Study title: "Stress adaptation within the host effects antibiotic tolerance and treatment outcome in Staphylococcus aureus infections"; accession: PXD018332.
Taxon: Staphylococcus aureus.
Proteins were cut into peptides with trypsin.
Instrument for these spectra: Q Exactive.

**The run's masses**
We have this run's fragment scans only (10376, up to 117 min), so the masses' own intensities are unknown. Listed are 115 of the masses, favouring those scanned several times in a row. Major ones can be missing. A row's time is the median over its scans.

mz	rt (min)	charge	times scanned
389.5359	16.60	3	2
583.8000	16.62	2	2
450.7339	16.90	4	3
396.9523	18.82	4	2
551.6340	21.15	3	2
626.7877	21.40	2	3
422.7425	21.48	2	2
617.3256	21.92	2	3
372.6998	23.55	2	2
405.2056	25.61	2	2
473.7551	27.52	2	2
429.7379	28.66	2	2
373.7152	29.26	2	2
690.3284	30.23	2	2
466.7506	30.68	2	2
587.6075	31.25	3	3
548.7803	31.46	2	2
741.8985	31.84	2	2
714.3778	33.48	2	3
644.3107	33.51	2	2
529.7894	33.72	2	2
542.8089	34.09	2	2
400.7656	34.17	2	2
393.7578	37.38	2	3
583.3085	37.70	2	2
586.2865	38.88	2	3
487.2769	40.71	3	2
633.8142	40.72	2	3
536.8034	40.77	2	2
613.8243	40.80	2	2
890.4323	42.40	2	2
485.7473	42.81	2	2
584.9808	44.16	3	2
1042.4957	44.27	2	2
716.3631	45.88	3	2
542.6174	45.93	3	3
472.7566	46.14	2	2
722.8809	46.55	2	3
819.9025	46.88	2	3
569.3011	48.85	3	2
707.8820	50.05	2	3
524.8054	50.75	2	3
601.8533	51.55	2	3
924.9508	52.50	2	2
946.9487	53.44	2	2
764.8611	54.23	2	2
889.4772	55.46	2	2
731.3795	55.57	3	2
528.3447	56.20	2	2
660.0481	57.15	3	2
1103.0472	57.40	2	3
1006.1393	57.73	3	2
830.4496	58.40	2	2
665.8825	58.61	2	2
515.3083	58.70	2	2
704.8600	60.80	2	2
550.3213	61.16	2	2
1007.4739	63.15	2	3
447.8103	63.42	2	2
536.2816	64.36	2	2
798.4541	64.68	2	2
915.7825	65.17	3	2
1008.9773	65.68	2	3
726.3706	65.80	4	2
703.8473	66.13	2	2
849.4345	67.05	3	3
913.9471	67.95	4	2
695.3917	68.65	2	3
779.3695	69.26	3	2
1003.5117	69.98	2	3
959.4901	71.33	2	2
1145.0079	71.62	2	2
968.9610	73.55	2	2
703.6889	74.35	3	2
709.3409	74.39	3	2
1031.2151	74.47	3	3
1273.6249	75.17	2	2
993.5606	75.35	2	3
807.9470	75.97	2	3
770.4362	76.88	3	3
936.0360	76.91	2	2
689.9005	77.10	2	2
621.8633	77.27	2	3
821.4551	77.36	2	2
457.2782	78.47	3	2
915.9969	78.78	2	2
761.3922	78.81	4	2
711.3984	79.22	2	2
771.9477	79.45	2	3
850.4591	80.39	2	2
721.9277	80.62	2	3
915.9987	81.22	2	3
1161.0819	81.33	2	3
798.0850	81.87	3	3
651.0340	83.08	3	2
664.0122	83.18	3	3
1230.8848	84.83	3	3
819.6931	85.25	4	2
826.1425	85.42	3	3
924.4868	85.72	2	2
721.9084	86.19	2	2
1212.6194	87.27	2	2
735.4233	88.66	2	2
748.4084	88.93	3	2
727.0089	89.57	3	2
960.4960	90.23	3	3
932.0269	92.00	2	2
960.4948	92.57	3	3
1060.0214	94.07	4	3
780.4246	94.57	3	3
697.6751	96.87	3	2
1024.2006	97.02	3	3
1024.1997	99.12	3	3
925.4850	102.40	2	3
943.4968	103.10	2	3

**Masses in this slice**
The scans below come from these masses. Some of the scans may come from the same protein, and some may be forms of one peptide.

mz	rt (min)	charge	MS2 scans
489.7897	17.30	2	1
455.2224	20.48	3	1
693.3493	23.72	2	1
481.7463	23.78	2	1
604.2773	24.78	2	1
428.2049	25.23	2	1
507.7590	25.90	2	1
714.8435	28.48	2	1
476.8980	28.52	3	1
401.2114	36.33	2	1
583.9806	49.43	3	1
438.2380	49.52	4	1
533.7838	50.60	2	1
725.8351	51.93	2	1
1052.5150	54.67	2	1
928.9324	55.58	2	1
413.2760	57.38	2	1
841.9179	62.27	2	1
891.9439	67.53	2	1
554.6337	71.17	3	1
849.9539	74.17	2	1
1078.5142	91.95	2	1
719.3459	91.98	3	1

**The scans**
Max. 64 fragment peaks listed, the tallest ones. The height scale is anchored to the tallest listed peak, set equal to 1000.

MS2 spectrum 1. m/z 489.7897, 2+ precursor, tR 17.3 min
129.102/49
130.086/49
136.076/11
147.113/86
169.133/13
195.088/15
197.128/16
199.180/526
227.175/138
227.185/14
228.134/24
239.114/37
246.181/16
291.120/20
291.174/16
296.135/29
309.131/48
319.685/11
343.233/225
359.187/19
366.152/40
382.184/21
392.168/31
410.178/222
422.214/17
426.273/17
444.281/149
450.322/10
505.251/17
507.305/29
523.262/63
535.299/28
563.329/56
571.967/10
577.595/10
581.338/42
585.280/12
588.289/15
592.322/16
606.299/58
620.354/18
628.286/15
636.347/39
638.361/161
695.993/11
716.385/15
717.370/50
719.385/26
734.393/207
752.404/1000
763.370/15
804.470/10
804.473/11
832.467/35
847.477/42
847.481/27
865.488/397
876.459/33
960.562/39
Matched peaks:
147.11 y1 +K
246.18 y2 +V
343.23 y3 +P
444.28 y4 +T
581.34 y5 +H
291.17 y5^2
638.36 y6 +G
319.69 y6^2
752.40 y7 +N
865.49 y8 +I
227.18 b2 +II
535.30 b5 +NGH
636.35 b6 +T
832.47 b8 +PV
129.10 y1-H2O
130.09 y1-NH3
426.27 y4-H2O
563.33 y5-H2O
620.35 y6-H2O
734.39 y7-H2O
847.48 y8-H2O
199.18 a2
507.31 a5
804.47 a8
169.13 int PV-CO
195.09 int GH
197.13 int PV
228.13 int IN
239.11 int HT
296.14 int GHT
309.13 int NGH
410.18 int NGHT
422.21 int INGH
Rank 1: IINGHTPVK
Certainty: 99%

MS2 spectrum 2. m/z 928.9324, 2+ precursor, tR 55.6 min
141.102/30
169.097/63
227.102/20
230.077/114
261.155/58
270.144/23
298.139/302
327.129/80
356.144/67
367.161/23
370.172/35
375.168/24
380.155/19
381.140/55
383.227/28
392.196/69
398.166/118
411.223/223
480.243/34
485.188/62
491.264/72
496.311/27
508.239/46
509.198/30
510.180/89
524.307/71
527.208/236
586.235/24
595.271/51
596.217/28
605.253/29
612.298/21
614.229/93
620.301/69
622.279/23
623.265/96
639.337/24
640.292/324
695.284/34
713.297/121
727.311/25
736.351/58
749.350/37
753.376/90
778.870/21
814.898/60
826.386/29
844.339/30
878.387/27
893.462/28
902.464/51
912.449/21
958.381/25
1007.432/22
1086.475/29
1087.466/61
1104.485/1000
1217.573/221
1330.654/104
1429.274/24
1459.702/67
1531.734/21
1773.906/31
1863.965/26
Matched peaks:
261.16 y2 +NK
392.20 y3 +M
491.26 y4 +V
620.30 y5 +E
749.35 y6 +E
878.39 y7 +E
1007.43 y8 +E
1104.49 y9 +P
1217.57 y10 +L
1330.65 y11 +L
1459.70 y12 +E
230.08 b2 +DN
327.13 b3 +P
398.17 b4 +A
527.21 b5 +E
640.29 b6 +L
753.38 b7 +L
375.17 y3-NH3
1086.48 y9-H2O
1087.47 y9-NH3
380.16 b4-H2O
381.14 b4-NH3
509.20 b5-H2O
510.18 b5-NH3
622.28 b6-H2O
623.27 b6-NH3
736.35 b7-NH3
370.17 a4
612.30 a6
141.10 int PA-CO
169.10 int PA
227.10 int PE
298.14 int PAE
356.14 int PEE
411.22 int PAEL
485.19 int PEEE
524.31 int PAELL
614.23 int PEEEE
713.30 int PEEEEV
Rank 1: DNPAELLPEEEEVMNK
Certainty: 99%

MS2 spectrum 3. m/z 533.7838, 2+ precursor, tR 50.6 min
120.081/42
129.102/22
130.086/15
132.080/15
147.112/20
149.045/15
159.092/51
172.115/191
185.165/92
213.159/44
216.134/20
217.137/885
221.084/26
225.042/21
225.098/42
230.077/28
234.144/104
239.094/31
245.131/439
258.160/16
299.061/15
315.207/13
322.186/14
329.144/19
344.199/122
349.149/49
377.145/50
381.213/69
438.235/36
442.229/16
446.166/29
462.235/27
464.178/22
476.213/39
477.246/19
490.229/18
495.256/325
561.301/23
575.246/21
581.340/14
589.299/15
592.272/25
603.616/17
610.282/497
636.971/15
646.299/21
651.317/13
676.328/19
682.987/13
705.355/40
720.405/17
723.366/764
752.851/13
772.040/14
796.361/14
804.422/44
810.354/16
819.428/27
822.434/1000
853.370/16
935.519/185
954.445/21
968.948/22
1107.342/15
Matched peaks:
147.11 y1 +K
234.14 y2 +S
381.21 y3 +F
438.24 y4 +G
495.26 y5 +G
610.28 y6 +D
723.37 y7 +I
822.43 y8 +V
935.52 y9 +L
245.13 b2 +ML
344.20 b3 +V
129.10 y1-H2O
130.09 y1-NH3
216.13 y2-H2O
477.25 y5-H2O
592.27 y6-H2O
705.36 y7-H2O
804.42 y8-H2O
217.14 a2
185.17 int LV-CO
213.16 int LV
230.08 int DGG
349.15 int GGFS
377.15 int DGGF
120.08 immonium F
Rank 1: MLVIDGGFSK
Certainty: 99%

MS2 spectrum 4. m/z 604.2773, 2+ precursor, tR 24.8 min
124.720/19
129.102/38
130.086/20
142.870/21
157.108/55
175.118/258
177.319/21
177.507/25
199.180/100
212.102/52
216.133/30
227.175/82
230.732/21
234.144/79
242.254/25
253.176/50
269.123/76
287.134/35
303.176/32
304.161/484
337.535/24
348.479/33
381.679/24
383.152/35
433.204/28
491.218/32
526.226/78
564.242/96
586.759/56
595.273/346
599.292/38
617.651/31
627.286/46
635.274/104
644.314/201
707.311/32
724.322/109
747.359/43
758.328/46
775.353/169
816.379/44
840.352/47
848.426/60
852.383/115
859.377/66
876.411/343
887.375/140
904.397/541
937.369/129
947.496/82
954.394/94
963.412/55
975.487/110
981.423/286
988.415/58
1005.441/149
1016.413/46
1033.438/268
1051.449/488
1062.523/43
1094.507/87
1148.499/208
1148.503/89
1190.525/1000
Matched peaks:
175.12 y1 +R
304.16 y2 +E
433.20 y3 +E
564.24 y4 +M
840.35 y6 +FE
954.39 y7 +N
1051.45 y8 +P
526.23 y8^2
644.31 b5
775.35 b6 +M
904.40 b7 +E
1033.44 b8 +E
157.11 y1-H2O
287.13 y2-NH3
937.37 y7-NH3
627.29 b5-NH3
758.33 b6-NH3
887.38 b7-NH3
1016.41 b8-NH3
747.36 a6
1005.44 a8
595.27 parent-H2O^2
212.10 int PN
Rank 1: RPNFEMEER
Certainty: 99%

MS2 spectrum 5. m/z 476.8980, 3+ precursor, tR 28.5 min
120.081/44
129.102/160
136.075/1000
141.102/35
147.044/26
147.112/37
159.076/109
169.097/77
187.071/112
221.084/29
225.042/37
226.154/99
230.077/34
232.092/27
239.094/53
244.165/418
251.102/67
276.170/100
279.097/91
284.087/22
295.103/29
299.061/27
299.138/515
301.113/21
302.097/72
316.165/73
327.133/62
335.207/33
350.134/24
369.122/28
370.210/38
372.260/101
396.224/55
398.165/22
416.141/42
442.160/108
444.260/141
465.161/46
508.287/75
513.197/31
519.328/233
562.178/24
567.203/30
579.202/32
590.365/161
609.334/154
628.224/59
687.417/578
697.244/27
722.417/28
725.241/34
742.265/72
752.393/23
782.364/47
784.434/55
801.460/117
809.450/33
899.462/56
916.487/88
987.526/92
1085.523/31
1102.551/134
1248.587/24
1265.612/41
Matched peaks:
147.11 y1 +K
244.17 y2 +P
372.26 y3 +K
519.33 y4 +F
590.37 y5 +A
687.42 y6 +P
801.46 y7 +N
916.49 y8 +D
987.53 y9 +A
1102.55 y10 +D
1265.61 y11 +Y
327.13 b2 +YY
442.16 b3 +D
513.20 b4 +A
628.22 b5 +D
742.27 b6 +N
129.10 y1-H2O
226.15 y2-H2O
784.43 y7-NH3
899.46 y8-NH3
1085.52 y10-NH3
1248.59 y11-NH3
725.24 b6-NH3
299.14 a2
141.10 int PA-CO
159.08 int DA-CO
169.10 int PA
187.07 int DA
230.08 int DN
251.10 int YD-CO
276.17 int FK
279.10 int YD
301.11 int ADN
302.10 int DAD
316.17 int PAF
350.13 int YDA
398.17 int ADNP
416.14 int DADN
444.26 int PAFK
465.16 int YDAD
120.08 immonium F
136.08 immonium Y
Rank 1: YYDADNPAFKPK
Certainty: 99%
Likely co-fragmented peptide: SGSLTYAVR/2 at m/z 477.26, with b3 232.09, y4 508.29, y5 609.33, y6 722.42, y7 809.45

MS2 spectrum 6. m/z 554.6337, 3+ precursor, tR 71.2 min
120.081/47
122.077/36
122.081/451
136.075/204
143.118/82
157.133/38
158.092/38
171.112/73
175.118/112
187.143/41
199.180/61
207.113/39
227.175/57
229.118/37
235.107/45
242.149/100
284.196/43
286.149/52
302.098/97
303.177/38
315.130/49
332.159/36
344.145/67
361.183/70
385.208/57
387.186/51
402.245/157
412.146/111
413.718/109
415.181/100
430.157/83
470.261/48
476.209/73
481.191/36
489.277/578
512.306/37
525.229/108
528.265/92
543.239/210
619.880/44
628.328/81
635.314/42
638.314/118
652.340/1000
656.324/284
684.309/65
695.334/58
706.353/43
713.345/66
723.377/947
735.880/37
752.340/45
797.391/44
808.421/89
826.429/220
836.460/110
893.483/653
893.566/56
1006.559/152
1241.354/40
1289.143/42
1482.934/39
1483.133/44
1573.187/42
Matched peaks:
175.12 y1 +R
303.18 y2 +Q
402.25 y3 +V
489.28 y4 +S
652.34 y5 +Y
723.38 y6 +A
836.46 y7 +L
893.48 y8 +G
1006.56 y9 +I
315.13 b3 +QAD
430.16 b4 +D
543.24 b5 +L
656.32 b6 +I
826.43 b8 +IG
158.09 y1-NH3
286.15 y2-NH3
635.31 y5-NH3
706.35 y6-NH3
412.15 b4-H2O
525.23 b5-H2O
638.31 b6-H2O
808.42 b8-H2O
628.33 a6
143.12 int IG-CO
171.11 int IG
199.18 int LI-CO
207.11 int AY-CO
227.18 int LI
229.12 int DL
235.11 int AY
242.15 int GLA
284.20 int IIG
302.10 int ADD
344.15 int DDL
415.18 int ADDL
136.08 immonium Y
Rank 1: QADDLIIGLAYSVQR
Certainty: 99%

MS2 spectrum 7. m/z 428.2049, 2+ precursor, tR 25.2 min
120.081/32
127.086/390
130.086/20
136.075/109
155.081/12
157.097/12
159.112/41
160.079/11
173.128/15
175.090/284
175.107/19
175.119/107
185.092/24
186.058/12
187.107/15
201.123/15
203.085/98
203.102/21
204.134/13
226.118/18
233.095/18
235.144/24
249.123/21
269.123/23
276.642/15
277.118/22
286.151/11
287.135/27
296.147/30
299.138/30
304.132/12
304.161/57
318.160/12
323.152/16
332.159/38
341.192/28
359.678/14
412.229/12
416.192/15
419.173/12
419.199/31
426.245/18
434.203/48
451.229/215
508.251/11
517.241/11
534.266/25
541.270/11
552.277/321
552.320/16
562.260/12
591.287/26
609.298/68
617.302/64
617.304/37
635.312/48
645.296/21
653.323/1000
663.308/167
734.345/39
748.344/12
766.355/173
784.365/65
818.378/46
Matched peaks:
175.12 y1 +R
304.16 y2 +E
451.23 y3 +F
552.28 y4 +T
276.64 y4^2
653.32 y5 +T
784.37 y6 +M
203.09 b2 +AM
304.13 b3 +T
286.15 y2-H2O
287.14 y2-NH3
434.20 y3-NH3
534.27 y4-H2O
635.31 y5-H2O
318.16 y5-H2O^2
766.36 y6-H2O
175.09 a2
419.20 parent-H2O^2
175.11 int TT-CO
185.09 int TT-H2O
203.10 int TT
233.10 int MT
249.12 int TF
277.12 int FE
120.08 immonium F
Rank 1: AMTTFER
Certainty: 99%

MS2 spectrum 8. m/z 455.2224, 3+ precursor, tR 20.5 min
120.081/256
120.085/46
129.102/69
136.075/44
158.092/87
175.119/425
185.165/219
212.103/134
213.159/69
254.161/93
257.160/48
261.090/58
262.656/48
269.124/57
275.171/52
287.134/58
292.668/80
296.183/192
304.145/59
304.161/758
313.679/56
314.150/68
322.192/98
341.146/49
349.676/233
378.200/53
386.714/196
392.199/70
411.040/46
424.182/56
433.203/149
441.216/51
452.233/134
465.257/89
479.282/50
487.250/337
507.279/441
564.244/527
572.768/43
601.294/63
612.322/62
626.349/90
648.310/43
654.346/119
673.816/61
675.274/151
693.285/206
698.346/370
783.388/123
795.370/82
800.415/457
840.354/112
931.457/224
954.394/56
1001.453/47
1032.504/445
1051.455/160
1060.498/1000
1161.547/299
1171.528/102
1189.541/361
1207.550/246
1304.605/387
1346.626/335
Relative to scan 4, this peptide measures about 156.11 Da heavier. Recurring here: that scan's y1, y2, y3, y4, y6, y7 and y8. Shifted by that mass: scan 4's b5 to 800.42 (b6 here), b6 to 931.46 (b7 here), b7 to 1060.50 (b8 here), b8 to 1189.54 (b9 here).
Matched peaks:
175.12 y1 +R
304.16 y2 +E
433.20 y3 +E
564.24 y4 +M
693.29 y5 +E
840.35 y6 +F
954.39 y7 +N
1051.46 y8 +P
1207.55 y9 +R
262.66 b4^2
800.42 b6 +FE
931.46 b7 +M
1060.50 b8 +E
1189.54 b9 +E
158.09 y1-NH3
287.13 y2-NH3
675.27 y5-H2O
296.18 b2-NH3
507.28 b4-NH3
654.35 b5-NH3
783.39 b6-NH3
392.20 b6-NH3^2
1171.53 b9-H2O
1032.50 a8
1161.55 a9
212.10 int PN
254.16 int RP
261.09 int EM
120.08 immonium F
Rank 1: RRPNFEMEER
Certainty: 99%

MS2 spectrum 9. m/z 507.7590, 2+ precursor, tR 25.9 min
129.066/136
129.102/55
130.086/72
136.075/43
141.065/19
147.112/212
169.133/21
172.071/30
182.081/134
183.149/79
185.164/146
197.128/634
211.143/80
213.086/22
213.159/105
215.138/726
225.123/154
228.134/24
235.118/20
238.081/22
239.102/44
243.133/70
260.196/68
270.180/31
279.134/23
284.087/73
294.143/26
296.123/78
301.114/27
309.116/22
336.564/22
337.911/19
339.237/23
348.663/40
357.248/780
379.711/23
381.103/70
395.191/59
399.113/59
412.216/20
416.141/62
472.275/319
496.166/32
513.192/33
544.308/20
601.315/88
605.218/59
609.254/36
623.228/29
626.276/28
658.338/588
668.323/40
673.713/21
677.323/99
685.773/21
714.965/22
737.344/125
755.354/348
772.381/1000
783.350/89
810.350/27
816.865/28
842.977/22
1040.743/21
Matched peaks:
147.11 y1 +K
260.20 y2 +I
357.25 y3 +P
472.28 y4 +D
601.32 y5 +E
658.34 y6 +G
772.38 y7 +N
243.13 b2 +EI
129.10 y1-H2O
130.09 y1-NH3
339.24 y3-H2O
755.35 y7-NH3
225.12 b2-H2O
215.14 a2
172.07 int NG
183.15 int PI-CO
211.14 int PI
213.09 int DP
228.13 int IN
301.11 int NGE
416.14 int NGED
Rank 1: EINGEDPIK
Certainty: 99%

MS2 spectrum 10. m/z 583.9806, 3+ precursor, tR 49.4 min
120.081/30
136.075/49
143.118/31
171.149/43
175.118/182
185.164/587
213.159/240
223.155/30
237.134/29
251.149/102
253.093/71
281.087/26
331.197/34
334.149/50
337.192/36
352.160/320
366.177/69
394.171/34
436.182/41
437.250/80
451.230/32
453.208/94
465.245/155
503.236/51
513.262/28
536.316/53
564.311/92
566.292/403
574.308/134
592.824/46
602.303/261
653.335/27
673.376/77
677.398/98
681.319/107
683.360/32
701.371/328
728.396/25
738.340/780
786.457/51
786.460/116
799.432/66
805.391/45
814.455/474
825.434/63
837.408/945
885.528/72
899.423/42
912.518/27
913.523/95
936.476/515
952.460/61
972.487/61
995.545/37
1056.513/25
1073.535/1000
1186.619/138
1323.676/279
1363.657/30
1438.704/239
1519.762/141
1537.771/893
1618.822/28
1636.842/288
Matched peaks:
175.12 y1 +R
453.21 y3 +YD
566.29 y4 +I
681.32 y5 +D
738.34 y6 +G
837.41 y7 +V
936.48 y8 +V
1073.54 y9 +H
1186.62 y10 +L
1323.68 y11 +H
1438.70 y12 +D
1537.77 y13 +V
513.26 y13^3
1636.84 y14 +V
213.16 b2 +LV
564.31 b5 +VDH
677.40 b6 +L
814.46 b7 +H
913.52 b8 +V
592.82 b11^2 +VGD
436.18 y3-NH3
1056.51 y9-NH3
653.34 y11-H2O^2
1519.76 y13-H2O
1618.82 y14-H2O
185.16 a2
536.32 a5
786.46 a7
885.53 a8
223.16 int HL-CO
237.13 int HV
251.15 int HL
253.09 int DH
352.16 int VDH
366.18 int DHL
451.23 int VVDH
465.25 int VDHL
503.24 int DHLH
136.08 immonium Y
Rank 1: LVVDHLHVVGDIYDR
Certainty: 99%

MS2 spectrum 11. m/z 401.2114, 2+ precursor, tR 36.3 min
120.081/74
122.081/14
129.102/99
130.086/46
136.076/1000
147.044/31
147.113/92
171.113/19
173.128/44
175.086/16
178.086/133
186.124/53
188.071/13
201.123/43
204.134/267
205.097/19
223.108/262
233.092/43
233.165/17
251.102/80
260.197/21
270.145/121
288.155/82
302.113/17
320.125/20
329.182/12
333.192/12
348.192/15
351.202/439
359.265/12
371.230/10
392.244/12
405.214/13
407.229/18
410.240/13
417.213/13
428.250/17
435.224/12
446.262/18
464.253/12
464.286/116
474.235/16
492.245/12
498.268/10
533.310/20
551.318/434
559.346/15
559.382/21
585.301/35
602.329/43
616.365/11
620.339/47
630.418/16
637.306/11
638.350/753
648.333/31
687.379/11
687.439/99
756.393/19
Matched peaks:
147.11 y1 +K
204.13 y2 +G
351.20 y3 +F
464.29 y4 +L
551.32 y5 +S
638.35 y6 +S
251.10 b2 +YS
129.10 y1-H2O
130.09 y1-NH3
186.12 y2-H2O
333.19 y3-H2O
533.31 y5-H2O
620.34 y6-H2O
233.09 b2-H2O
320.13 b3-H2O
223.11 a2
173.13 int SL-CO
201.12 int SL
205.10 int FG
270.15 int SSL-H2O
288.16 int SSL
348.19 int SLF
405.21 int SLFG
435.22 int SSLF
120.08 immonium F
136.08 immonium Y
Rank 1: YSSLFGK
Certainty: 99%

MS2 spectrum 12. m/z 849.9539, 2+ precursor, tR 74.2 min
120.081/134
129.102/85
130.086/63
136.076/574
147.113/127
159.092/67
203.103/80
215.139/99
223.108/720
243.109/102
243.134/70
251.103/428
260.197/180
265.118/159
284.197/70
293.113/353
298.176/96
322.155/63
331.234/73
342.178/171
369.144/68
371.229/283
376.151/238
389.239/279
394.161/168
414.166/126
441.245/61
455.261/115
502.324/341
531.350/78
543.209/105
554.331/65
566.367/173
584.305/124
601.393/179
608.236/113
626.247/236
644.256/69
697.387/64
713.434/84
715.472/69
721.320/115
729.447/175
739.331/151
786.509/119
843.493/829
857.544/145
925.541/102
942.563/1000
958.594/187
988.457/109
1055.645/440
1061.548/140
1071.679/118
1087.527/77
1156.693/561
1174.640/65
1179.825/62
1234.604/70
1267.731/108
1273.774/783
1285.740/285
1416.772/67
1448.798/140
Matched peaks:
147.11 y1 +K
260.20 y2 +L
389.24 y3 +E
502.32 y4 +I
601.39 y5 +V
729.45 y6 +Q
843.49 y7 +N
942.56 y8 +V
1055.65 y9 +L
1156.69 y10 +T
1285.74 y11 +E
1448.80 y12 +Y
251.10 b2 +SY
414.17 b3 +Y
543.21 b4 +E
644.26 b5 +T
129.10 y1-H2O
130.09 y1-NH3
371.23 y3-H2O
925.54 y8-NH3
1267.73 y11-H2O
626.25 b5-H2O
739.33 b6-H2O
223.11 a2
215.14 int TL
243.11 int NQ
243.13 int IE
265.12 int YE-CO
293.11 int YE
342.18 int VNQ
376.15 int YET-H2O
394.16 int YET
441.25 int VNQV
455.26 int LVNQ
136.08 immonium Y
Rank 1: SYYETLVNQVIELK
Certainty: 99%

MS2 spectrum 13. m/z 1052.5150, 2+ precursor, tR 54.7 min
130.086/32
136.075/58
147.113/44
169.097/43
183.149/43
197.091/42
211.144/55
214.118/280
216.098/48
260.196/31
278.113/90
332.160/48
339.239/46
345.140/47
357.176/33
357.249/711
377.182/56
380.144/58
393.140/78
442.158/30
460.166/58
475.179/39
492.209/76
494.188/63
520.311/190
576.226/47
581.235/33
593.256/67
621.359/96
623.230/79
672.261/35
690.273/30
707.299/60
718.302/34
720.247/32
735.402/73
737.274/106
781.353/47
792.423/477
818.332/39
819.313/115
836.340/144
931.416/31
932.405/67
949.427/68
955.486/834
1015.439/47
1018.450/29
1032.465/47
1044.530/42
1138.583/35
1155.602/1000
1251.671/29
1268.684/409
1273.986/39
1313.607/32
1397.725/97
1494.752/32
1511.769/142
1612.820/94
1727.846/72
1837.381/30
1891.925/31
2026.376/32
Matched peaks:
147.11 y1 +K
260.20 y2 +L
357.25 y3 +P
520.31 y4 +Y
621.36 y5 +T
735.40 y6 +N
792.42 y7 +G
955.49 y8 +Y
1155.60 y10 +TV
1268.68 y11 +I
1397.73 y12 +E
1511.77 y13 +N
1612.82 y14 +T
1727.85 y15 +D
214.12 b2 +VN
377.18 b3 +Y
492.21 b4 +D
593.26 b5 +T
707.30 b6 +N
836.34 b7 +E
949.43 b8 +I
130.09 y1-NH3
339.24 y3-H2O
1138.58 y10-NH3
1251.67 y11-NH3
1494.75 y13-NH3
197.09 b2-NH3
475.18 b4-NH3
576.23 b5-NH3
690.27 b6-NH3
818.33 b7-H2O
819.31 b7-NH3
931.42 b8-H2O
932.41 b8-NH3
1032.47 b9-H2O
183.15 int PL-CO
211.14 int PL
216.10 int TN
278.11 int NY
345.14 int TNE
357.18 int NEI
380.14 int YDT
393.14 int NYD
460.17 int DTNE
494.19 int NYDT
136.08 immonium Y
Rank 1: VNYDTNEITVYGNTYPLK
Certainty: 99%

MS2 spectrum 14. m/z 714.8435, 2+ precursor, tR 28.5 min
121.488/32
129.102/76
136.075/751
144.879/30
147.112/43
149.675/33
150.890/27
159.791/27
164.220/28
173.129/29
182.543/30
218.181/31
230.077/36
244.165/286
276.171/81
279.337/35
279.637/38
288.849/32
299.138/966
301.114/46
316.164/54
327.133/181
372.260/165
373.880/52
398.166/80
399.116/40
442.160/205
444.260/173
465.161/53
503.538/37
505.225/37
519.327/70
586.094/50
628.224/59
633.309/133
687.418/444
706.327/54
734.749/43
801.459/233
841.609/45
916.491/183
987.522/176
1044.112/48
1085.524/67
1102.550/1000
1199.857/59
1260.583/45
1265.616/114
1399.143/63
Same neutral mass as scan 5, in a different charge state and at about the same time. The peaks in common include scan 5's y3, y4, y6, y7, y8, y9, y10 and y11.
Matched peaks:
147.11 y1 +K
244.17 y2 +P
372.26 y3 +K
519.33 y4 +F
687.42 y6 +PA
801.46 y7 +N
916.49 y8 +D
987.52 y9 +A
1102.55 y10 +D
1265.62 y11 +Y
633.31 y11^2
327.13 b2 +YY
442.16 b3 +D
628.22 b5 +AD
129.10 y1-H2O
1085.52 y10-NH3
299.14 a2
706.33 parent-NH3^2
230.08 int DN
276.17 int FK
301.11 int ADN
316.16 int PAF
398.17 int ADNP
444.26 int PAFK
465.16 int YDAD
136.08 immonium Y
Rank 1: YYDADNPAFKPK
Certainty: 99%

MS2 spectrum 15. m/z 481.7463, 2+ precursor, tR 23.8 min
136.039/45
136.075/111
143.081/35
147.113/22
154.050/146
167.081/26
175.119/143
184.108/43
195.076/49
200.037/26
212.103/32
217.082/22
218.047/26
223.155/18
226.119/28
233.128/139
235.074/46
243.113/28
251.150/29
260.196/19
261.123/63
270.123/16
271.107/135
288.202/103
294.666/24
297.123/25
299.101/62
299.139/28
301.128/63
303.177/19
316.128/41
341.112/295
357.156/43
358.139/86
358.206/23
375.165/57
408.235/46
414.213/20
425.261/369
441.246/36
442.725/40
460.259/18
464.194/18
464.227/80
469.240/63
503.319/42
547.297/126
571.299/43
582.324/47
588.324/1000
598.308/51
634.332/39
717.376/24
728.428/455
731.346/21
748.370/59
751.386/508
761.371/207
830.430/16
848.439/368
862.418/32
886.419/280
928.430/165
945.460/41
Matched peaks:
175.12 y1 +R
288.20 y2 +L
425.26 y3 +H
588.32 y4 +Y
294.67 y4^2
751.39 y5 +Y
848.44 y6 +P
212.10 b2 +NP
375.17 b3 +Y
408.24 y3-NH3
571.30 y4-NH3
195.08 b2-NH3
357.16 b3-H2O
358.14 b3-NH3
184.11 a2
223.16 int HL-CO
233.13 int PY-CO
251.15 int HL
261.12 int PY
301.13 int YH
414.21 int YHL
464.19 int YYH
136.08 immonium Y
Rank 1: NPYYHLR
Certainty: 99%

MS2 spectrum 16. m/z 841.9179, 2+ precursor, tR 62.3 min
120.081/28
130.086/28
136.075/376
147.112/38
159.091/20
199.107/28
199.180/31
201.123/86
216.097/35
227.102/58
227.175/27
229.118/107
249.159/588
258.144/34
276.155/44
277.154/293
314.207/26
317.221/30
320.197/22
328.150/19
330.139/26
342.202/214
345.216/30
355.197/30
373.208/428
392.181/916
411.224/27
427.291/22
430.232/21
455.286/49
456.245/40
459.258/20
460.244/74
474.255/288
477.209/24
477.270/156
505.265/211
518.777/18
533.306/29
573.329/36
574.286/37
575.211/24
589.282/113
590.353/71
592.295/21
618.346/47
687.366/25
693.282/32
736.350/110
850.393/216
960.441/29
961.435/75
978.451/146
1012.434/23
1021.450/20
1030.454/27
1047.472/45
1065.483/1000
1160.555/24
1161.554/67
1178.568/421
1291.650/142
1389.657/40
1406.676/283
Matched peaks:
147.11 y1 +K
276.16 y2 +E
373.21 y3 +P
474.26 y4 +T
589.28 y5 +D
736.35 y6 +F
850.39 y7 +N
978.45 y8 +Q
1065.48 y9 +S
1178.57 y10 +L
1291.65 y11 +L
1406.68 y12 +D
277.15 b2 +YL
392.18 b3 +D
505.27 b4 +L
618.35 b5 +L
130.09 y1-NH3
258.14 y2-H2O
355.20 y3-H2O
456.25 y4-H2O
960.44 y8-H2O
1047.47 y9-H2O
1160.56 y10-H2O
687.37 b6-H2O
1389.66 b12-H2O
249.16 a2
477.27 a4
590.35 a5
199.11 int TP
199.18 int LL-CO
201.12 int LS
216.10 int SQ
227.10 int PE
227.18 int LL
229.12 int LD
314.21 int LLS
328.15 int TPE
330.14 int SQN
342.20 int LDL
455.29 int LDLL
477.21 int SQNF
120.08 immonium F
136.08 immonium Y
Rank 1: YLDLLSQNFDTPEK
Certainty: 99%

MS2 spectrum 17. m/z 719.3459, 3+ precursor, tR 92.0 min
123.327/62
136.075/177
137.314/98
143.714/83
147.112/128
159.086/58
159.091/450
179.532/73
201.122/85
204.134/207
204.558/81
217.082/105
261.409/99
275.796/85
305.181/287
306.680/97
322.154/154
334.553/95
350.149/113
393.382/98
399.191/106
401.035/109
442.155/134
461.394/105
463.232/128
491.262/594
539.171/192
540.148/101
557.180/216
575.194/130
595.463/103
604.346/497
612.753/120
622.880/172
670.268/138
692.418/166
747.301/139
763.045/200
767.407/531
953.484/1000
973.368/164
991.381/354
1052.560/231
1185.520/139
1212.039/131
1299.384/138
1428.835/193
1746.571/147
Matched peaks:
147.11 y1 +K
204.13 y2 +G
305.18 y3 +T
491.26 y4 +W
604.35 y5 +L
767.41 y6 +Y
953.48 y7 +W
1052.56 y8 +V
575.19 b5
991.38 b9
442.16 b4-H2O
557.18 b5-H2O
670.27 b6-H2O
973.37 b9-H2O
1185.52 b11-H2O
201.12 int LS
217.08 int TD
322.15 int WY-CO
350.15 int WY
463.23 int WYL
136.08 immonium Y
159.09 immonium W
Rank 1: ENTDDLSTDLVWYLWTGK
Certainty: 99%

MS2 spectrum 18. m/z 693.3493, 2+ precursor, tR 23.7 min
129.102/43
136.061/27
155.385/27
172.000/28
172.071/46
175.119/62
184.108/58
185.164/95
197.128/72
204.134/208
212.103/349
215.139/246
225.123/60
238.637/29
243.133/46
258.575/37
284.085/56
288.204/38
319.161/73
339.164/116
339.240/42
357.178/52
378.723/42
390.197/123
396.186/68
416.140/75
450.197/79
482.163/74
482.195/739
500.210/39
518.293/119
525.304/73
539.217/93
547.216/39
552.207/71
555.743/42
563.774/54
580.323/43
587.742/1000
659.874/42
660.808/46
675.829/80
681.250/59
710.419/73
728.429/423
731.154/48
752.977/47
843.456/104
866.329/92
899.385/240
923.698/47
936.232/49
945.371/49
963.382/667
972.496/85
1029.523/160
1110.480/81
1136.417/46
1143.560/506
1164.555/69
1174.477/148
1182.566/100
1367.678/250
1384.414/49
Relative to scan 9, this peptide measures about 371.18 Da heavier. Shared peaks include scan 9's b2. Shifted by that mass: that scan's y1 to 518.29 (y5 here), y3 to 728.43 (y7 here), y4 to 843.46 (y8 here), y5 to 972.50 (y9 here), y6 to 1029.52 (y10 here).
Matched peaks:
204.13 y2 +GK
319.16 y3 +D
390.20 y4 +A
518.29 y5 +K
728.43 y7 +PI
843.46 y8 +D
972.50 y9 +E
1029.52 y10 +G
1143.56 y11 +N
243.13 b2 +EI
357.18 b3 +N
1182.57 b11
129.10 y1-H2O
710.42 y7-H2O
563.77 y11-NH3^2
225.12 b2-H2O
339.16 b3-H2O
396.19 b4-H2O
1164.56 b11-H2O
215.14 a2
339.24 int PIK
416.14 int NGED
525.30 int PIKAD
Rank 1: EINGEDPIKADGK
Certainty: 99%

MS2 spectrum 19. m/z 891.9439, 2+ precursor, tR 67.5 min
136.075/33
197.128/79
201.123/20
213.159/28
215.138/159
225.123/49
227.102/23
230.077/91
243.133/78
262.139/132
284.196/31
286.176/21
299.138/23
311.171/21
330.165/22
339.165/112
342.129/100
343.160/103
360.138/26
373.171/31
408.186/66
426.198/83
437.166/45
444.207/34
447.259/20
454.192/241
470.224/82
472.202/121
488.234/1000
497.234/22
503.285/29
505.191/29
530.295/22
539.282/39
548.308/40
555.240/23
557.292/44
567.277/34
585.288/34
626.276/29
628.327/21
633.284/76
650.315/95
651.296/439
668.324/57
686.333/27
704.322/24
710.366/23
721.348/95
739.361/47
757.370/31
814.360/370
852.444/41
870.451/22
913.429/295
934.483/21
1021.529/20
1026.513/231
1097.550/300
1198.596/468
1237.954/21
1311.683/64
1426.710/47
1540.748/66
Matched peaks:
262.14 y2 +DK
488.23 y4 +PE
651.30 y5 +Y
814.36 y6 +Y
913.43 y7 +V
1026.51 y8 +L
1097.55 y9 +A
1198.60 y10 +T
1311.68 y11 +L
1426.71 y12 +D
1540.75 y13 +N
243.13 b2 +EL
472.20 b4 +ND
585.29 b5 +L
686.33 b6 +T
757.37 b7 +A
870.45 b8 +L
373.17 y3-H2O
470.22 y4-H2O
633.28 y5-H2O
225.12 b2-H2O
339.17 b3-H2O
454.19 b4-H2O
567.28 b5-H2O
668.32 b6-H2O
739.36 b7-H2O
852.44 b8-H2O
215.14 a2
444.21 a4
557.29 a5
213.16 int LV
227.10 int PE
230.08 int ND
284.20 int ALV
286.18 int LTA
330.17 int DLT
342.13 int PED
343.16 int LND
426.20 int VYY
447.26 int ALVY
505.19 int YPED
539.28 int LVYY
136.08 immonium Y
Rank 1: ELNDLTALVYYPEDK
Certainty: 99%

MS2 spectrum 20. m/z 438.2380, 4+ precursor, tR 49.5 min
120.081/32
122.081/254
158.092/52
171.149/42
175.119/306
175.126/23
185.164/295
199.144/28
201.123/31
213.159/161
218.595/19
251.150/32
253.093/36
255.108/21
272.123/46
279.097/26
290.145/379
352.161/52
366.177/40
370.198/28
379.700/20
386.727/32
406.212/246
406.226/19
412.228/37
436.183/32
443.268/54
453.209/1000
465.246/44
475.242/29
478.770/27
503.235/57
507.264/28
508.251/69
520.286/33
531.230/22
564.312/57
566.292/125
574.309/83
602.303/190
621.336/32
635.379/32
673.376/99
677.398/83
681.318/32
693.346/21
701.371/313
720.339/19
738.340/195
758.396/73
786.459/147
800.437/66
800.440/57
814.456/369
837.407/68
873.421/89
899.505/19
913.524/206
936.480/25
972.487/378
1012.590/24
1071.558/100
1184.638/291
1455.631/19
The same neutral mass as scan 10, at another charge and at about the same time. Shared peaks include that scan's b8, y1, y3, y4, y5, y6, y7 and y8.
Matched peaks:
175.12 y1 +R
290.15 y2 +D
453.21 y3 +Y
566.29 y4 +I
681.32 y5 +D
738.34 y6 +G
837.41 y7 +V
936.48 y8 +V
213.16 b2 +LV
564.31 b5 +VDH
677.40 b6 +L
814.46 b7 +H
913.52 b8 +V
1012.59 b9 +V
1184.64 b11 +GD
158.09 y1-NH3
436.18 y3-NH3
218.60 y3-NH3^2
185.16 a2
786.46 a7
171.15 int VV-CO
199.14 int VV
251.15 int HL
253.09 int DH
272.12 int VGD
279.10 int YD
352.16 int VDH
366.18 int DHL
465.25 int VDHL
503.24 int DHLH
Rank 1: LVVDHLHVVGDIYDR
Certainty: 99%

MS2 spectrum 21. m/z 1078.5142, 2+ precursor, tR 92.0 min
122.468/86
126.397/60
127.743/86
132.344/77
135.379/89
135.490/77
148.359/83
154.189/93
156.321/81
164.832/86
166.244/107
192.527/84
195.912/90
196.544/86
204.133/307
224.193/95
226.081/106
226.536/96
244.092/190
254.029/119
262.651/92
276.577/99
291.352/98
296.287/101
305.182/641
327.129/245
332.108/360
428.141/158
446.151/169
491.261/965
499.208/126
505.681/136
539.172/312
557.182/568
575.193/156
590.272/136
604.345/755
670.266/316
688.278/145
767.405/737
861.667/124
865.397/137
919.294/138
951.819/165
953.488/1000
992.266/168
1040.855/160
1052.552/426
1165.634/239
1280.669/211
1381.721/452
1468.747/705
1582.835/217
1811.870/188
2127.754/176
The same neutral mass as scan 17, at another charge and at about the same time. Recurring here: scan 17's b5, y2, y3, y4, y5, y6, y7 and y8.
Matched peaks:
204.13 y2 +GK
305.18 y3 +T
491.26 y4 +W
604.35 y5 +L
767.41 y6 +Y
953.49 y7 +W
1052.55 y8 +V
1165.63 y9 +L
1280.67 y10 +D
1381.72 y11 +T
1468.75 y12 +S
1811.87 y15 +DDL
244.09 b2 +EN
575.19 b5 +TDD
688.28 b6 +L
226.08 b2-H2O
327.13 b3-H2O
557.18 b5-H2O
670.27 b6-H2O
332.11 int TDD
446.15 int NTDD
Rank 1: ENTDDLSTDLVWYLWTGK
Certainty: 99%

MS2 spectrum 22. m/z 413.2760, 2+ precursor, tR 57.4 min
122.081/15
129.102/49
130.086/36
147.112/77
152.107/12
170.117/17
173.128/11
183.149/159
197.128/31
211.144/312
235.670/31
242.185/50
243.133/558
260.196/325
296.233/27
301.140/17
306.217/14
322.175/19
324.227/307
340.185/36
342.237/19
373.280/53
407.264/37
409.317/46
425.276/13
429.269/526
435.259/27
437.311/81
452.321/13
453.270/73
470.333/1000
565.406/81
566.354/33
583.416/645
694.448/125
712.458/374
Matched peaks:
147.11 y1 +K
260.20 y2 +I
373.28 y3 +I
470.33 y4 +P
235.67 y4^2
583.42 y5 +I
712.46 y6 +E
243.13 b2 +LE
453.27 b4 +IP
566.35 b5 +I
129.10 y1-H2O
130.09 y1-NH3
242.19 y2-H2O
452.32 y4-H2O
694.45 y6-H2O
435.26 b4-H2O
425.28 a4
183.15 int IP-CO
211.14 int IP
322.18 int EIP-H2O
324.23 int IPI
340.19 int EIP
437.31 int IPII
Rank 1: LEIPIIK
Certainty: 99%

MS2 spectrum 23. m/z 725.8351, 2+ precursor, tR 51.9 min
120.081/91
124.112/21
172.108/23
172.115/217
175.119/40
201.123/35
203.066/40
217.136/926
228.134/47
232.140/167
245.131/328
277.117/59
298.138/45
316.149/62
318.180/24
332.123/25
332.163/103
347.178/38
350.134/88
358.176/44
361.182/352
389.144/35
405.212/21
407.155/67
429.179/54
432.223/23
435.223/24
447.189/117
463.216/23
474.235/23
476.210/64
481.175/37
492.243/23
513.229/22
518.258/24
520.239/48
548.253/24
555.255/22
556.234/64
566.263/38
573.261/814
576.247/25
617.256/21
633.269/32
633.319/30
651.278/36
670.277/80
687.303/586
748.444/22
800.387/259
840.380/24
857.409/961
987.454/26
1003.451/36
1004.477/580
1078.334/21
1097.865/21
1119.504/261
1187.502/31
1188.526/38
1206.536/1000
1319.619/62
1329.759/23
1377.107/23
Matched peaks:
175.12 y1 +R
232.14 y2 +G
361.18 y3 +E
476.21 y4 +D
573.26 y5 +P
687.30 y6 +N
800.39 y7 +L
857.41 y8 +G
1004.48 y9 +F
1119.50 y10 +D
1206.54 y11 +S
1319.62 y12 +L
245.13 b2 +ML
332.16 b3 +S
447.19 b4 +D
651.28 b6 +FG
555.26 y5-H2O
556.23 y5-NH3
670.28 y6-NH3
840.38 y8-NH3
987.45 y9-NH3
1188.53 y11-H2O
429.18 b4-H2O
576.25 b5-H2O
633.27 b6-H2O
217.14 a2
201.12 int LS
203.07 int SD
228.13 int LN
298.14 int LSD-H2O
316.15 int LSD
318.18 int FGL
332.12 int SDF-H2O
350.13 int SDF
407.16 int SDFG
432.22 int FGLN
463.22 int LSDF
120.08 immonium F
Rank 1: MLSDFGLNPDEGR
Certainty: 99%

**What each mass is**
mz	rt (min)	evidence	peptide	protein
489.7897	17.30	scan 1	IINGHTPVK	fbp
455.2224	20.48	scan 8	RRPNFEMEER	fbp
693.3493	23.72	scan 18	EINGEDPIKADGK	fbp
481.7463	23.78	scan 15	NPYYHLR	fbp
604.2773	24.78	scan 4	RPNFEMEER	fbp
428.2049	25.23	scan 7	AMTTFER	fbp
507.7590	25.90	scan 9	EINGEDPIK	fbp
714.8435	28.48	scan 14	YYDADNPAFKPK	fbp
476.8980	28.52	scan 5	YYDADNPAFKPK	fbp
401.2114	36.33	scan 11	YSSLFGK	fbp
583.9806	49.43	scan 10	LVVDHLHVVGDIYDR	fbp
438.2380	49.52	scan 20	LVVDHLHVVGDIYDR	fbp
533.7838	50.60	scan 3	MLVIDGGFSK	fbp
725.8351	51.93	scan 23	MLSDFGLNPDEGR	fbp
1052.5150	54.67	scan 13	VNYDTNEITVYGNTYPLK	fbp
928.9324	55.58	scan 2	DNPAELLPEEEEVMNK	fbp (or a close relative)
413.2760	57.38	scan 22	LEIPIIK	fbp
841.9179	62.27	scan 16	YLDLLSQNFDTPEK	fbp
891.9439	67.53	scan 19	ELNDLTALVYYPEDK	fbp
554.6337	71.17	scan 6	QADDLIIGLAYSVQR	fbp
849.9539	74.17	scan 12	SYYETLVNQVIELK	fbp
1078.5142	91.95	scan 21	ENTDDLSTDLVWYLWTGK	fbp
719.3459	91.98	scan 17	ENTDDLSTDLVWYLWTGK	fbp

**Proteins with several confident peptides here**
- Scans 1, 2, 3, 4, 5, 6, 7, 8, 9, 10, 11, 12, 13, 14, 15, 16, 17, 18, 19, 20, 21, 22 and 23: 20 peptides of Fructose-1,6-bisphosphatase class 3 (fbp, Q99RB9). These scans cover residues 13-26, 85-99, 167-210, 283-294, 325-341, 347-364, 374-389, 466-490, 492-498, 512-518 and 527-571 of its 654 residues. 1 of the peptides could also come from a close relative.